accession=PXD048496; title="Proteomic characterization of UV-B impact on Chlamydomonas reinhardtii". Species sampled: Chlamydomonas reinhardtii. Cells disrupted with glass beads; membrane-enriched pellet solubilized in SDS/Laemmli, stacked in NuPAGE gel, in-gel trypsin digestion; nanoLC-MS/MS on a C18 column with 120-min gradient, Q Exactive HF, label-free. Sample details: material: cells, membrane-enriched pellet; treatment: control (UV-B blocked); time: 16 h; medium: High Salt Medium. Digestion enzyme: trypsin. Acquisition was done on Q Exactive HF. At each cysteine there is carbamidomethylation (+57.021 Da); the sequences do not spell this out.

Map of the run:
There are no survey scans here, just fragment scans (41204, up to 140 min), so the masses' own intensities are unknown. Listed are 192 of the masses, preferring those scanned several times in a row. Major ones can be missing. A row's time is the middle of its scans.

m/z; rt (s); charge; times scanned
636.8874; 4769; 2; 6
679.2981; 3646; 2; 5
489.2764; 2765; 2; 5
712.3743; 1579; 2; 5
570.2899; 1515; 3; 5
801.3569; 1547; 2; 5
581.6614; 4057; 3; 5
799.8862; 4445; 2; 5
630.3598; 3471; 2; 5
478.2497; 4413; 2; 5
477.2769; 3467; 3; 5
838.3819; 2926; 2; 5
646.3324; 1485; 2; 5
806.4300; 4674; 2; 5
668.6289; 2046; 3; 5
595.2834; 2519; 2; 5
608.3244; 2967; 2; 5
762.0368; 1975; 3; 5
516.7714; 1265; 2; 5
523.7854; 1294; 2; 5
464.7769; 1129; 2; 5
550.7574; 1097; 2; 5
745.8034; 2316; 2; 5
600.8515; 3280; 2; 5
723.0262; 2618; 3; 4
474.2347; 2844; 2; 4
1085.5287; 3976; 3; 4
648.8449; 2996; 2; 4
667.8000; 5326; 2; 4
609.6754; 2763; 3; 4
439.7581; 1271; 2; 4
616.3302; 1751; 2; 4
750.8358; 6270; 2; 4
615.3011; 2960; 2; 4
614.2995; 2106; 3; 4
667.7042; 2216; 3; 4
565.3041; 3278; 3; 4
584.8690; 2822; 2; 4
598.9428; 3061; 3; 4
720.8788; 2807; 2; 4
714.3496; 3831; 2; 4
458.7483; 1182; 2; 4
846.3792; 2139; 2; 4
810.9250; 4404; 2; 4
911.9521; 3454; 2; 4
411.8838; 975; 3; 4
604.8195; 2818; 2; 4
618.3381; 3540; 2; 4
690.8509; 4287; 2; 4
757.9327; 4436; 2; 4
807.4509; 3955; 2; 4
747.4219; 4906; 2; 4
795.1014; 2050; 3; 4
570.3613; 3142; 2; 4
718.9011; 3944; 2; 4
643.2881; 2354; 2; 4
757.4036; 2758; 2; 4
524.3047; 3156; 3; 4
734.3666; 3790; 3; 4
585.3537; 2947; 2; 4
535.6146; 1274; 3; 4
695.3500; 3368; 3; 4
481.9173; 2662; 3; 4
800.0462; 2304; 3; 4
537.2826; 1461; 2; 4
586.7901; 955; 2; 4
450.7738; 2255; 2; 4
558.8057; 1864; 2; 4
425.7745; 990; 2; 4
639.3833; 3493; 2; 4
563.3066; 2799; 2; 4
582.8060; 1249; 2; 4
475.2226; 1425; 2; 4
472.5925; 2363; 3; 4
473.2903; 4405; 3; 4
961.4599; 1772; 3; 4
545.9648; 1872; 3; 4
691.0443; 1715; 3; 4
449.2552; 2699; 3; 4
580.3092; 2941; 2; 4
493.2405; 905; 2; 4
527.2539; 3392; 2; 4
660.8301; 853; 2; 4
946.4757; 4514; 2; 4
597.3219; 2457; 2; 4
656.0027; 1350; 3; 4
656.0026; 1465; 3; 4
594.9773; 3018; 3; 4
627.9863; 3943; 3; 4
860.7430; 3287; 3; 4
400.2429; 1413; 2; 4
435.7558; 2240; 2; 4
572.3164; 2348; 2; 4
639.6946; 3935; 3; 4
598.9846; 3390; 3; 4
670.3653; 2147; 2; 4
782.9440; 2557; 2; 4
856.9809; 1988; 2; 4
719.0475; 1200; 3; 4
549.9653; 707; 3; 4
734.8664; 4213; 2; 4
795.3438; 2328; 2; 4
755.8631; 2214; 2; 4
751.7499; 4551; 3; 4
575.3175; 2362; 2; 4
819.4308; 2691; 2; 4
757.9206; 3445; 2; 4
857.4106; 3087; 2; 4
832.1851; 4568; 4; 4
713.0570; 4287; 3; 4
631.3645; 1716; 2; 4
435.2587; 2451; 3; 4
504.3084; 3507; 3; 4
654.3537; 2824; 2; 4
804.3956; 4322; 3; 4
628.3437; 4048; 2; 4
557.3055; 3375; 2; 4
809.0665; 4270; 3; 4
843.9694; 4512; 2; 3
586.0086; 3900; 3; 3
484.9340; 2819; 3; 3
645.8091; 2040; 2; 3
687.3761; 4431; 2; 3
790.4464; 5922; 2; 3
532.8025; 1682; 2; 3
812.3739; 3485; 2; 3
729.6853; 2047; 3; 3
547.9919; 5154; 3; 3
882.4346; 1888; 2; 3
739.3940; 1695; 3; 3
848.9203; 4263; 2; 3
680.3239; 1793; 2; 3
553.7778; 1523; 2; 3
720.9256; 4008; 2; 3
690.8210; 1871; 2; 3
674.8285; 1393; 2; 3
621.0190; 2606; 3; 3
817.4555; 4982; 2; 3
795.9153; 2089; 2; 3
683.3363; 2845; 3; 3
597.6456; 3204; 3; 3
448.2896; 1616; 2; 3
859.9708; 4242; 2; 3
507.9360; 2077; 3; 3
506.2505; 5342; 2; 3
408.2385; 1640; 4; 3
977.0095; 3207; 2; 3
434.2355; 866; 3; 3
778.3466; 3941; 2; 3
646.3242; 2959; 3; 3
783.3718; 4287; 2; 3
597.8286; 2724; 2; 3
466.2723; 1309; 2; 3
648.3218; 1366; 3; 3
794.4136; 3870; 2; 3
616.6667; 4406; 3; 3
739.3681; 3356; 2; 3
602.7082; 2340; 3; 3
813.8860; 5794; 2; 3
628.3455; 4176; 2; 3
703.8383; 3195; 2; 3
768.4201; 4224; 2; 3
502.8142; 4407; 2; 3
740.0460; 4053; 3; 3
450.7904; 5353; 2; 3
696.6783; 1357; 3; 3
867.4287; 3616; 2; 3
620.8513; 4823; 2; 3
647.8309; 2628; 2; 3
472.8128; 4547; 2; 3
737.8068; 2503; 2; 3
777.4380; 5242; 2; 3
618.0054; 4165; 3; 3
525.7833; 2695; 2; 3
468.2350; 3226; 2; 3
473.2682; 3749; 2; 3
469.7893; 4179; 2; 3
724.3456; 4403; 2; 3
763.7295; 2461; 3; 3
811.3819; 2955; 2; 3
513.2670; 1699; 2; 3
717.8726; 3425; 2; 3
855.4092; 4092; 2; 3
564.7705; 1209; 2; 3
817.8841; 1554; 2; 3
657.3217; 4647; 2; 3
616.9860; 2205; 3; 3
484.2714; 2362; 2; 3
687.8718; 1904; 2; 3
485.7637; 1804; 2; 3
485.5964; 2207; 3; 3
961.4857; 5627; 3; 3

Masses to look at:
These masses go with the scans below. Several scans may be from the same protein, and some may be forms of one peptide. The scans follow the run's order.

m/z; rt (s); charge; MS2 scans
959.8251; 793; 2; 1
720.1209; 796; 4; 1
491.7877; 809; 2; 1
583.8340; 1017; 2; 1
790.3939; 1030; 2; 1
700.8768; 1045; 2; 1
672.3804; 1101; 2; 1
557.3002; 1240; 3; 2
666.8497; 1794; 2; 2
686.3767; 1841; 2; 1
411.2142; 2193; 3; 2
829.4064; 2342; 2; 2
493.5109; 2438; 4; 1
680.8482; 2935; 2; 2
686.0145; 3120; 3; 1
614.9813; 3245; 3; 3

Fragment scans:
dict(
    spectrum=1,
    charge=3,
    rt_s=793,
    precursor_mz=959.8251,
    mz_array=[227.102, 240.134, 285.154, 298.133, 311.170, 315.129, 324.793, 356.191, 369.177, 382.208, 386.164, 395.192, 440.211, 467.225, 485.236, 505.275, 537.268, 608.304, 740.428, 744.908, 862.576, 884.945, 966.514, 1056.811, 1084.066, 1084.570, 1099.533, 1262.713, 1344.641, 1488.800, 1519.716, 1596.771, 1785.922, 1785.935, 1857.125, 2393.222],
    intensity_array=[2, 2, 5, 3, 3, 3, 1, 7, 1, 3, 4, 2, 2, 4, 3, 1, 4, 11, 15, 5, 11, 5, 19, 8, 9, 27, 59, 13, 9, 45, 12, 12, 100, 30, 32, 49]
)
Ion assignments: {"y7": 740.428, "y9 +PE": 966.514, "y12 +PAK": 1262.713, "y14 +PE": 1488.800, "y14 2+": 744.908, "y17 +PAE": 1785.935, "y22 2+": 1084.066, "y24 +PE": 2393.222, "b3 +AVN": 285.154, "b4 +A": 356.191, "b5 +E": 485.236, "y17-NH3 2+": 884.945, "b5-H2O": 467.225, "internal PAA": 240.134, "internal PAAA": 311.170, "internal NAE": 315.129, "internal EPAA": 369.177, "internal PAAAA": 382.208, "internal PEPA": 395.192, "internal PEPAAA": 537.268}
Putative IDs:
1) AVNAEPEPAAAAPAEPEPAKPEPPKAAEK	90%

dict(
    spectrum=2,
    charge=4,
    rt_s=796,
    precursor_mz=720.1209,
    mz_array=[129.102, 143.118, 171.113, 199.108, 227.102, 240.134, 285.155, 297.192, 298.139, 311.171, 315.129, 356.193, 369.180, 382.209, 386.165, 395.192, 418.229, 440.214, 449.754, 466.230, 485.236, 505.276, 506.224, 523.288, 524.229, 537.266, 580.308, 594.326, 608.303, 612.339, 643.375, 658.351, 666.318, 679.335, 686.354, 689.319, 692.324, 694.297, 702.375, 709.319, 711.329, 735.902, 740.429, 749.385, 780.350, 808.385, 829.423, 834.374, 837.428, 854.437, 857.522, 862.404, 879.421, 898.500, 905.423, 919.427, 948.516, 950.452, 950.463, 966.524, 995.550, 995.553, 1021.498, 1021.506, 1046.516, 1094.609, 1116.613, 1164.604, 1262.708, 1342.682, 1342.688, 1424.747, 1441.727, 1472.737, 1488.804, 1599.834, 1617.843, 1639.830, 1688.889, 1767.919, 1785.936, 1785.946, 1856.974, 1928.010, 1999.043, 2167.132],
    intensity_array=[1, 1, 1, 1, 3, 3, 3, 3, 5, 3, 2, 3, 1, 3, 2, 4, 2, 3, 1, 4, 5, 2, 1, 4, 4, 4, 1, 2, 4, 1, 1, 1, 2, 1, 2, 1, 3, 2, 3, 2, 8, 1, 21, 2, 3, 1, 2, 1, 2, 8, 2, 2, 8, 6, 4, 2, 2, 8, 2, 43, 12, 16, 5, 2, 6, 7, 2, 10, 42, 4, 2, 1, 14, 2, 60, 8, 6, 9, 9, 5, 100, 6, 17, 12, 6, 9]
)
The same neutral mass as scan 1, at another charge and at about the same time. Shared peaks include that scan's b3, b4, b5, y7, y9, y12, y14 and y17.
Ion assignments: {"y4": 418.229, "y6 +PK": 643.375, "y7 +P": 740.429, "y9 +PE": 966.524, "y10 +K": 1094.609, "y12 +PA": 1262.708, "y14 +PE": 1488.804, "y15 +E": 1617.843, "y16 +A": 1688.889, "y17 +P": 1785.936, "y18 +A": 1856.974, "y19 +A": 1928.010, "y20 +A": 1999.043, "y22 +PA": 2167.132, "b2 +AV": 171.113, "b3 +N": 285.155, "b4 +A": 356.193, "b5 +E": 485.236, "b7 +PE": 711.329, "b8 +P": 808.385, "b9 +A": 879.421, "b10 +A": 950.463, "b11 +A": 1021.498, "y1-H2O": 129.102, "y9-H2O": 948.516, "y14-H2O 2+": 735.902, "y15-H2O": 1599.834, "y17-H2O": 1767.919, "b7-NH3": 694.297, "a2": 143.118, "internal EP-CO": 199.108, "internal EP": 227.102, "internal PAA": 240.134, "internal PAK": 297.192, "internal AEP": 298.139, "internal PAAA": 311.171, "internal NAE": 315.129, "internal PAAAA": 382.209, "internal PEPA": 395.192, "internal PEPAA": 466.230, "internal PEPAK": 523.288, "internal PEPAAA": 537.266, "internal PPKAAE": 594.326}
Putative IDs:
1) AVNAEPEPAAAAPAEPEPAKPEPPKAAEK	99%

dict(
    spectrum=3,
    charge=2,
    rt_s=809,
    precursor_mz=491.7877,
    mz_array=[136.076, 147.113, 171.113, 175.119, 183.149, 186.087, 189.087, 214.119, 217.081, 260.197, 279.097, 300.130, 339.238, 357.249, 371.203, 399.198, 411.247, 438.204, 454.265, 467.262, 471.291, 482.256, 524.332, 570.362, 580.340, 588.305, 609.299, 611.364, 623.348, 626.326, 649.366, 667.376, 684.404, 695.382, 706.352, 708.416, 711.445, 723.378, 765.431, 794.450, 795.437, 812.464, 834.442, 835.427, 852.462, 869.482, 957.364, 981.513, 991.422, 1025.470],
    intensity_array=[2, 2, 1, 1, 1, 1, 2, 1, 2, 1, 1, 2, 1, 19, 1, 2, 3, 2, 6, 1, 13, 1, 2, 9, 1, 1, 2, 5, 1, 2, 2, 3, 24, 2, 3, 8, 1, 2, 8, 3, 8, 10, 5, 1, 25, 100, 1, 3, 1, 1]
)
Ion assignments: {"y1 +K": 147.113, "y2 +I": 260.197, "y3 +P": 357.249, "y4 +N": 471.291, "y5 +V": 570.362, "y6 +N": 684.404, "y7 +Q": 812.464, "y8 +G": 869.482, "b2 +IG": 171.113, "b6": 626.326, "b7 +P": 723.378, "y3-H2O": 339.238, "y4-NH3": 454.265, "y6-NH3": 667.376, "y7-NH3": 795.437, "y8-NH3": 852.462, "b6-NH3": 609.299, "b7-NH3": 706.352, "a7": 695.382, "internal GQ": 186.087, "internal NV": 214.119, "internal GQN": 300.130, "internal GQNV": 399.198}
Putative IDs:
1) IGQNVNPIK	99%

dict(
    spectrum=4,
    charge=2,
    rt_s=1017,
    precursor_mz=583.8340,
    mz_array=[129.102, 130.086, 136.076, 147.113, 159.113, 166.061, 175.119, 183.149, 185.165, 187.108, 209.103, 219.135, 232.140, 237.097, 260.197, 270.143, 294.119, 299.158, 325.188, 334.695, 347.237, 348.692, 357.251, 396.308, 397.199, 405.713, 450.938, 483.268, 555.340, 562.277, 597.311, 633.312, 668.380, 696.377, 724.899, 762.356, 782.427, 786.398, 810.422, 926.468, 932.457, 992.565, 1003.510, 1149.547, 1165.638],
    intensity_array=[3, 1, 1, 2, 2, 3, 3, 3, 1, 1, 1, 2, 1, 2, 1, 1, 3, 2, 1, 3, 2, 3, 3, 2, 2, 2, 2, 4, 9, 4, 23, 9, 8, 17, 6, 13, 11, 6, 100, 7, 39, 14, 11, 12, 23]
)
Against scan 3, this peptide measures about 184.09 Da heavier. The peaks in common include that scan's y1, y2 and y3. Moved by the same mass: scan 3's b6 to 810.422 (b7 here).
Ion assignments: {"y1 +K": 147.113, "y2 +I": 260.197, "y3 +P": 357.251, "b4": 483.268, "b5 +N": 597.311, "b5 2+": 299.158, "b6 +V": 696.377, "b6 2+": 348.692, "b7 +N": 810.422, "b7 2+": 405.713, "y1-H2O": 129.102, "y1-NH3": 130.086, "b7-NH3 2+": 397.199, "a6": 668.380, "a7": 782.427, "internal NPI": 325.188}
Putative IDs:
1) (fo)-RIGQNVNPIK	75%

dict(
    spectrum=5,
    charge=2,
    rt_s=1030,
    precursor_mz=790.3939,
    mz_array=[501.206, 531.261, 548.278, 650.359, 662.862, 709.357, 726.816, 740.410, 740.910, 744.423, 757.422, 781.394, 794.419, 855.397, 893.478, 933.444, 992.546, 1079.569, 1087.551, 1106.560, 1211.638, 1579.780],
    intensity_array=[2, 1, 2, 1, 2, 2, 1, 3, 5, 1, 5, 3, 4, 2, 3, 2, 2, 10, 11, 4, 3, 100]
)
Ion assignments: {"y6": 548.278, "y8 +FV": 794.419, "y9 +V": 893.478, "y10 +V": 992.546, "y11 +S": 1079.569, "b5": 501.206, "b9": 933.444, "y6-NH3": 531.261, "precursor-H2O 2+": 781.394, "precursor": 1579.780}
Putative IDs:
1) GGRDDSVVFVAGSTGR	90%

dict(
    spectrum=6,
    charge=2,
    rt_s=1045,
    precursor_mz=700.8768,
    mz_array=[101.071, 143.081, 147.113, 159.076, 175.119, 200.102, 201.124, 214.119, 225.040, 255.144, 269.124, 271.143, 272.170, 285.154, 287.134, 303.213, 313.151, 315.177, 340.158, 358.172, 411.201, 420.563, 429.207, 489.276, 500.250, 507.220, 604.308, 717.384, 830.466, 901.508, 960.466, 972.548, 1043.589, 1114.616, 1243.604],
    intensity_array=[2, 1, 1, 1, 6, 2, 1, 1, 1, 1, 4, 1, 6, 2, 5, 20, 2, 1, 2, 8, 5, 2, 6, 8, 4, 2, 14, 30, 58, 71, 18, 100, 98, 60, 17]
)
Ion assignments: {"y1 +R": 175.119, "y2 +K": 303.213, "y4 +AD": 489.276, "y5 +D": 604.308, "y6 +L": 717.384, "y7 +L": 830.466, "y8 +A": 901.508, "y9 +A": 972.548, "y10 +A": 1043.589, "y11 +A": 1114.616, "b2 +AS": 159.076, "b3 +Q": 287.134, "b4 +A": 358.172, "b5 +A": 429.207, "b6 +A": 500.250, "b3-H2O": 269.124, "b4-H2O": 340.158, "b5-H2O": 411.201, "internal AA": 143.081, "internal QA": 200.102, "internal AAA": 214.119, "internal AAAA": 285.154, "imm Q": 101.071}
Putative IDs:
1) ASQAAAALLDADKR	99%

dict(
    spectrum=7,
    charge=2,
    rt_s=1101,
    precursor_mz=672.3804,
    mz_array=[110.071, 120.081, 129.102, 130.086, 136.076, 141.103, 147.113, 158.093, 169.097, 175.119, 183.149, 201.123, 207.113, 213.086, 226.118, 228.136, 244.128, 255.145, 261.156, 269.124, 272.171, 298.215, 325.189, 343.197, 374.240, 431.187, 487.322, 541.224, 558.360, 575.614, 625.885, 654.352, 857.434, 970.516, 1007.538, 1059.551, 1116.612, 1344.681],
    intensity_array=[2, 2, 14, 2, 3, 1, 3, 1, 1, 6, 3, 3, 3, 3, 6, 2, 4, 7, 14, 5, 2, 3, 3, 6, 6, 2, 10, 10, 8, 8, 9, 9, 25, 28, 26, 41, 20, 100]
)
Ion assignments: {"y1 +K": 147.113, "y2 +N": 261.156, "y3 +I": 374.240, "y4 +L": 487.322, "y5 +A": 558.360, "b3 +KVD": 343.197, "b9": 857.434, "b10 +L": 970.516, "y1-H2O": 129.102, "y1-NH3": 130.086, "y2-NH3": 244.128, "b3-H2O": 325.189}
Putative IDs:
1) KVDGDGTIALINK	98%

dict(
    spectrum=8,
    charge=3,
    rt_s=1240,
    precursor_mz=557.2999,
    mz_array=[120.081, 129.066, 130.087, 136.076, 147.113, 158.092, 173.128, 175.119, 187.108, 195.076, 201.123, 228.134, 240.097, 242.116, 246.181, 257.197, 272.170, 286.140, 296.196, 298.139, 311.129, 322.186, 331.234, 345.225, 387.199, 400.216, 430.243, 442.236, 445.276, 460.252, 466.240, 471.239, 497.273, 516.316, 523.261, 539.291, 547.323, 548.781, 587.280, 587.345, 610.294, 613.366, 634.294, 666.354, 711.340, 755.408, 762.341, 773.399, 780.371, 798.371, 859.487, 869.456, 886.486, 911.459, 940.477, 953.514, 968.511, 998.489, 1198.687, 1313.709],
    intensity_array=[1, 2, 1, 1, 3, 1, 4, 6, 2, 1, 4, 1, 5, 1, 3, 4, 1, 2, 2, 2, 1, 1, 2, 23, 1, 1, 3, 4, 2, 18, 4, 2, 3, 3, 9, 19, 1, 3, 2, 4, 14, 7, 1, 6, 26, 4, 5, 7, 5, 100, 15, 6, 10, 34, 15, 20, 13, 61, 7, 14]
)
Ion assignments: {"y1 +K": 147.113, "y2 +V": 246.181, "y4 +AQ": 445.276, "y5 +A": 516.316, "y6 +A": 587.345, "y12": 1198.687, "y13 +D": 1313.709, "y1-NH3": 130.087, "b2-H2O": 240.097}
Putative IDs:
1) EQVDAARAELAAAQVK	90%
Looks chimeric with: ISISTSGGSFR, charge 2, m/z 556.29; its peaks: y1 175.119, b2 201.123, y2 322.186, y4 466.240, y5 523.261, y6 610.294, y7 711.340, y8 798.371, y9 911.459, y10 998.489

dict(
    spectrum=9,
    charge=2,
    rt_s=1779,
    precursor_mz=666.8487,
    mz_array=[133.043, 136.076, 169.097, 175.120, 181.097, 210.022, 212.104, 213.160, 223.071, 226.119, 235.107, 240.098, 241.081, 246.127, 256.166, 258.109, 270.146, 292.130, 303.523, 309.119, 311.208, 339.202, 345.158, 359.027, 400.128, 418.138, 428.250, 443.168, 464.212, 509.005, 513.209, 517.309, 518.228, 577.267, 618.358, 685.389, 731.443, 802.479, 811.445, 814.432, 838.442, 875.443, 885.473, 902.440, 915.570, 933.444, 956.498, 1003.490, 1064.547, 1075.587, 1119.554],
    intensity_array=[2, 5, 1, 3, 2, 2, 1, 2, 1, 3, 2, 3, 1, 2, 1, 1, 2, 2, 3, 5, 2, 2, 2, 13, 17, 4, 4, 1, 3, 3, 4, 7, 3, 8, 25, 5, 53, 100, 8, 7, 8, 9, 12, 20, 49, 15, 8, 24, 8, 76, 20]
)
Ion assignments: {"y1 +R": 175.120, "y4 +TQL": 517.309, "y5 +T": 618.358, "y6 +L": 731.443, "y7 +A": 802.479, "y8 +L": 915.570, "y9 +C": 1075.587, "b2 +EQ": 258.109, "b3 +C": 418.138, "b2-H2O": 240.098, "b2-NH3": 241.081, "b3-H2O": 400.128, "b4-H2O": 513.209, "internal CLA": 345.158, "imm C(cam)": 133.043}
Putative IDs:
1) EQCLALTTQLR	99%

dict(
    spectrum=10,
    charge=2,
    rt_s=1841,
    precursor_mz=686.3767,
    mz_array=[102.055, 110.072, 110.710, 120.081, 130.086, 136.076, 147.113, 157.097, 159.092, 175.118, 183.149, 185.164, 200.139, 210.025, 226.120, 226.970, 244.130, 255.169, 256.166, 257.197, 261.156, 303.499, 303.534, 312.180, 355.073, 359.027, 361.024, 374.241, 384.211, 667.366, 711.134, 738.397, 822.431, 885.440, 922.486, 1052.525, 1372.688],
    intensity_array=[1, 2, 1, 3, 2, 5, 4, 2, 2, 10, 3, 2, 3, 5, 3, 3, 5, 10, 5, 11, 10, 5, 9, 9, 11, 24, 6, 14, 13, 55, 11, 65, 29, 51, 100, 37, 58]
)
Against scan 7, the neutral mass is about 27.99 Da heavier. The peaks in common include scan 7's y1, y2 and y3. Moved by the same mass: that scan's b9 to 885.440.
Ion assignments: {"y1 +K": 147.113, "y2 +N": 261.156, "y3 +I": 374.241, "b1 +(fo)-K": 157.097, "b2 +V": 256.166, "b9": 885.440, "y1-NH3": 130.086, "y2-NH3": 244.130}
Putative IDs:
1) (fo)-KVDGDGTIALINK	85%

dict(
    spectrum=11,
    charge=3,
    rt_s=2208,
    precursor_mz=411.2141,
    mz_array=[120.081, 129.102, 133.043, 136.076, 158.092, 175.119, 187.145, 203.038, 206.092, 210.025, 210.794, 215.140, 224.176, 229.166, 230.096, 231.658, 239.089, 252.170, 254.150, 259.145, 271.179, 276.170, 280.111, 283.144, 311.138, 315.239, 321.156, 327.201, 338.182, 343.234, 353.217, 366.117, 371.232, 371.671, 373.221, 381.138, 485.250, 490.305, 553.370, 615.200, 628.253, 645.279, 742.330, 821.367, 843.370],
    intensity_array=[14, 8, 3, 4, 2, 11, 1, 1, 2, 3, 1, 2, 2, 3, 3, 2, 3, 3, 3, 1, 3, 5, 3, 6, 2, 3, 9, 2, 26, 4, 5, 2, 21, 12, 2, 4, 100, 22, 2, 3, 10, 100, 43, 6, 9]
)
Ion assignments: {"y1 +R": 175.119, "y2 +Y": 338.182, "y3 +F": 485.250, "y4 +C": 645.279, "y5 +P": 742.330, "y5 2+": 371.671, "b2 +FK": 276.170, "b4 +LT": 490.305, "y1-NH3": 158.092, "y2-NH3": 321.156, "y4-NH3": 628.253, "b2-NH3": 259.145, "internal LT-CO": 187.145, "internal LT": 215.140, "internal FY-CO": 283.144, "internal FY": 311.138, "internal KLT": 343.234, "imm F": 120.081, "imm C(cam)": 133.043, "imm Y": 136.076}
Putative IDs:
1) FKLTPCFYR	99%

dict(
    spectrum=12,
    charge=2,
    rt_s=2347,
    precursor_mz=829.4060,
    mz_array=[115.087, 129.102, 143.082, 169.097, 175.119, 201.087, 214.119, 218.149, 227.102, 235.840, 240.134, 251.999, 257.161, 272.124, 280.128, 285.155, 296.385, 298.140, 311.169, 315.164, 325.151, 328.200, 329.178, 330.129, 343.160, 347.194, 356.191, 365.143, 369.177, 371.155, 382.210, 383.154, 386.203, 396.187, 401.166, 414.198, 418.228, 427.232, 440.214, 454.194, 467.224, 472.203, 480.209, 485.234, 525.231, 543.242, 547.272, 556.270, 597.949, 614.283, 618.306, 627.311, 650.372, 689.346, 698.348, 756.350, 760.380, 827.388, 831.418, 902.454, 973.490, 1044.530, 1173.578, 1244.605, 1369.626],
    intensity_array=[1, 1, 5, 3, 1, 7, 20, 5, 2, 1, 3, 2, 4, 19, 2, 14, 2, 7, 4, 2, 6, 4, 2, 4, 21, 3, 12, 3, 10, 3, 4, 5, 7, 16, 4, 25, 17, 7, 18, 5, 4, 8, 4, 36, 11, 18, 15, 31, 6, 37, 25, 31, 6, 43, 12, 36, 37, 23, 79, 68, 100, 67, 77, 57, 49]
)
Ion assignments: {"y2 +AK": 218.149, "y3 +E": 347.194, "y4 +A": 418.228, "y5 +E": 547.272, "y6 +A": 618.306, "y7 +A": 689.346, "y8 +A": 760.380, "y9 +A": 831.418, "y10 +A": 902.454, "y11 +A": 973.490, "y12 +A": 1044.530, "y13 +E": 1173.578, "y14 +A": 1244.605, "b2 +AA": 143.082, "b3 +A": 214.119, "b4 +A": 285.155, "b5 +E": 414.198, "b6 +A": 485.234, "b7 +E": 614.283, "b9 +AA": 756.350, "b10 +A": 827.388, "y1-H2O": 129.102, "y3-H2O": 329.178, "b5-H2O": 396.187, "b6-H2O": 467.224, "a2": 115.087, "a4": 257.161, "a5": 386.203, "internal AE": 201.087, "internal AAE": 272.124, "internal EAE": 330.129, "internal AAAE": 343.160, "internal AEAE": 401.166}
Putative IDs:
1) AAAAEAEAAAAAAAEAEAK	99%

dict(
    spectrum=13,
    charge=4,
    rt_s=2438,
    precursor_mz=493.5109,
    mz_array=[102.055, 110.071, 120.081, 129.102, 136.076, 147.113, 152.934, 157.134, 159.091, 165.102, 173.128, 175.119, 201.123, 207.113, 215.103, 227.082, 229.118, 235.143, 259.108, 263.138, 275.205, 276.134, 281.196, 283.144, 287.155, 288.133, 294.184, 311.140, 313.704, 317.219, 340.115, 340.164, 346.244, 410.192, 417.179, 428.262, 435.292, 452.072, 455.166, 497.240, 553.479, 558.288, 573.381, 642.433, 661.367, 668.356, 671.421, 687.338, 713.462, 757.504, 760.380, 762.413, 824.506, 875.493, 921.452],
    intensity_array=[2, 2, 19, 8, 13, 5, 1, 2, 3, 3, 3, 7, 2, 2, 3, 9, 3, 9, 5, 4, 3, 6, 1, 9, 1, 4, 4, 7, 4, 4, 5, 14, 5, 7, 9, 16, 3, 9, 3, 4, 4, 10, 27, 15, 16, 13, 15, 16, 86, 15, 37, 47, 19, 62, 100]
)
Ion assignments: {"y1 +K": 147.113, "y2 +K": 275.205, "y3 +A": 346.244, "y5 +WE": 661.367, "y6 +T": 762.413, "y7 +I": 875.493, "b5": 558.288, "b6 +E": 687.338, "y1-H2O": 129.102, "internal TWE": 417.179, "imm E": 102.055, "imm F": 120.081, "imm Y": 136.076, "imm W": 159.091}
Putative IDs:
1) KAQTEEFYVITWEAKK	99%

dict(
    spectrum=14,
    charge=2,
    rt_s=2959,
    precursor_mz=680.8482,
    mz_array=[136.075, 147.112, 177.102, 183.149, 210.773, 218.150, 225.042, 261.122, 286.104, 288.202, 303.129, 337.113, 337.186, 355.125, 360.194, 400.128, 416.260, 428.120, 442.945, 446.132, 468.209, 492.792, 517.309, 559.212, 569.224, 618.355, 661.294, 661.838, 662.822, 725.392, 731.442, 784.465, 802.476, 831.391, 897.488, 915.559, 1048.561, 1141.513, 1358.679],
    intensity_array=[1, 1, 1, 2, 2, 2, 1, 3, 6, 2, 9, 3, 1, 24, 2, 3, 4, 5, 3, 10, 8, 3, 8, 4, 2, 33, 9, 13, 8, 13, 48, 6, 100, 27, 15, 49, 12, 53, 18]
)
Against scan 9, the neutral mass is about 28.00 Da heavier. Recurring here: that scan's y4, y5, y6, y7 and y8. Shifted by that mass: scan 9's b2 to 286.104, b3 to 446.132.
Ion assignments: {"y2 +LR": 288.202, "y3 +Q": 416.260, "y4 +T": 517.309, "y5 +T": 618.355, "y6 +L": 731.442, "y7 +A": 802.476, "y8 +L": 915.559, "b2 +(fo)-EQ": 286.104, "b3 +C": 446.132, "b4 +L": 559.212, "y7-H2O": 784.465, "b3-H2O": 428.120}
Putative IDs:
1) (fo)-EQCLALTTQLR	85%

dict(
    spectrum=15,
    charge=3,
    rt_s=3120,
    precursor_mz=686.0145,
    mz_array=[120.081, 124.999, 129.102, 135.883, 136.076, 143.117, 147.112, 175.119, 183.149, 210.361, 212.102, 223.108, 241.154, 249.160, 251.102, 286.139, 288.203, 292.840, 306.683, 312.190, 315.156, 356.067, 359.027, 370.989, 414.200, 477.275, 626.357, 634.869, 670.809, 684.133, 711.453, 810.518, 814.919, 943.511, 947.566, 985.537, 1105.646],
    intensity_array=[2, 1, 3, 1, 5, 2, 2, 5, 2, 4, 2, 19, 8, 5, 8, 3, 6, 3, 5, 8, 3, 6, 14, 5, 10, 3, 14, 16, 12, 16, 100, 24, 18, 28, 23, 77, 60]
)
Ion assignments: {"y1 +R": 175.119, "y2 +L": 288.203, "y6": 711.453, "y7 +V": 810.518, "y10 +GTH": 1105.646, "b2 +SY": 251.102, "a2": 223.108, "internal PN": 212.102, "imm Y": 136.076}
Putative IDs:
1) SYIGM(ox)GYYGTHVPNVILR	90%

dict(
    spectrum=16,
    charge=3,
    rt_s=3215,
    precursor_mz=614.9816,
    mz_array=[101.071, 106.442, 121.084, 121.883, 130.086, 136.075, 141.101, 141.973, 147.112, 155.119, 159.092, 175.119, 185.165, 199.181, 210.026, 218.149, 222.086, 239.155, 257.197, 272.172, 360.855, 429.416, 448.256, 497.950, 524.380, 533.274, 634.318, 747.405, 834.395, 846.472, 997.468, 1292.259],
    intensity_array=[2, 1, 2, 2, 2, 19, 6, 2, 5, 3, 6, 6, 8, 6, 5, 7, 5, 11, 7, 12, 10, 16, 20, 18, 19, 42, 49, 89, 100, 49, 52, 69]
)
Compared with scan 13, this peptide measures about 128.09 Da lighter. Recurring here: scan 13's y1. Moved by the same mass: that scan's y3 to 218.149 (y2 here), y5 to 533.274 (y4 here), y6 to 634.318 (y5 here), y7 to 747.405 (y6 here).
Ion assignments: {"y1 +K": 147.112, "y2 +A": 218.149, "y4 +WE": 533.274, "y5 +T": 634.318, "y6 +I": 747.405, "y7 +V": 846.472, "b7": 834.395, "b8 +Y": 997.468, "y1-NH3": 130.086, "imm Q": 101.071, "imm Y": 136.075, "imm W": 159.092}
Putative IDs:
1) KAQTEEFYVITWEAK	99%

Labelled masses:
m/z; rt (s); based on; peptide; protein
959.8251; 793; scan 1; AVNAEPEPAAAAPAEPEPAKPEPPKAAEK; NAD(P)-binding domain-containing protein (A0A2K3DN68)
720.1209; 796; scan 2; AVNAEPEPAAAAPAEPEPAKPEPPKAAEK; NAD(P)-binding domain-containing protein (A0A2K3DN68)
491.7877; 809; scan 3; IGQNVNPIK; psaD
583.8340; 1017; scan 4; (fo)-RIGQNVNPIK (uncertain); psaD, if the peptide is right
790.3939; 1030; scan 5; GGRDDSVVFVAGSTGR; NAD(P)-binding domain-containing protein (A0A2K3DN68)
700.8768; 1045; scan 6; ASQAAAALLDADKR; NAD(P)-binding domain-containing protein (A0A2K3DN68)
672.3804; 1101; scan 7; KVDGDGTIALINK; NAD(P)-binding domain-containing protein (A0A2K3DN68)
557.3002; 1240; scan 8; EQVDAARAELAAAQVK; NAD(P)-binding domain-containing protein (A0A2K3DN68)
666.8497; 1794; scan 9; EQCLALTTQLR; psaD
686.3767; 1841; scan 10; (fo)-KVDGDGTIALINK; NAD(P)-binding domain-containing protein (A0A2K3DN68)
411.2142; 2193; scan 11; FKLTPCFYR; psaD
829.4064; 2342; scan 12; AAAAEAEAAAAAAAEAEAK; NAD(P)-binding domain-containing protein (A0A2K3DN68)
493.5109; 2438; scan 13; KAQTEEFYVITWEAKK; psaD
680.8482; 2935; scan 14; (fo)-EQCLALTTQLR; psaD
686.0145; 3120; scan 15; SYIGM(ox)GYYGTHVPNVILR; Glycine cleavage system P protein (A8IVM9)
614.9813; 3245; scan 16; KAQTEEFYVITWEAK; psaD

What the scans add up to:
- Scans 1, 2, 5, 6, 7, 8, 10 and 12: 6 peptides of NAD(P)-binding domain-containing protein (CHLRE_06g269050v5, A0A2K3DN68). These scans cover residues 90-105, 194-206, 349-378, 547-565 and 655-683 of its 898 residues.
- Scans 3, 9, 11, 13, 14 and 16: 5 peptides of Photosystem I reaction center subunit II, chloroplastic (psaD, Q39615). These scans cover residues 77-92, 119-129, 132-140 and 175-183 of its 196 residues. Scan 4 may belong here too.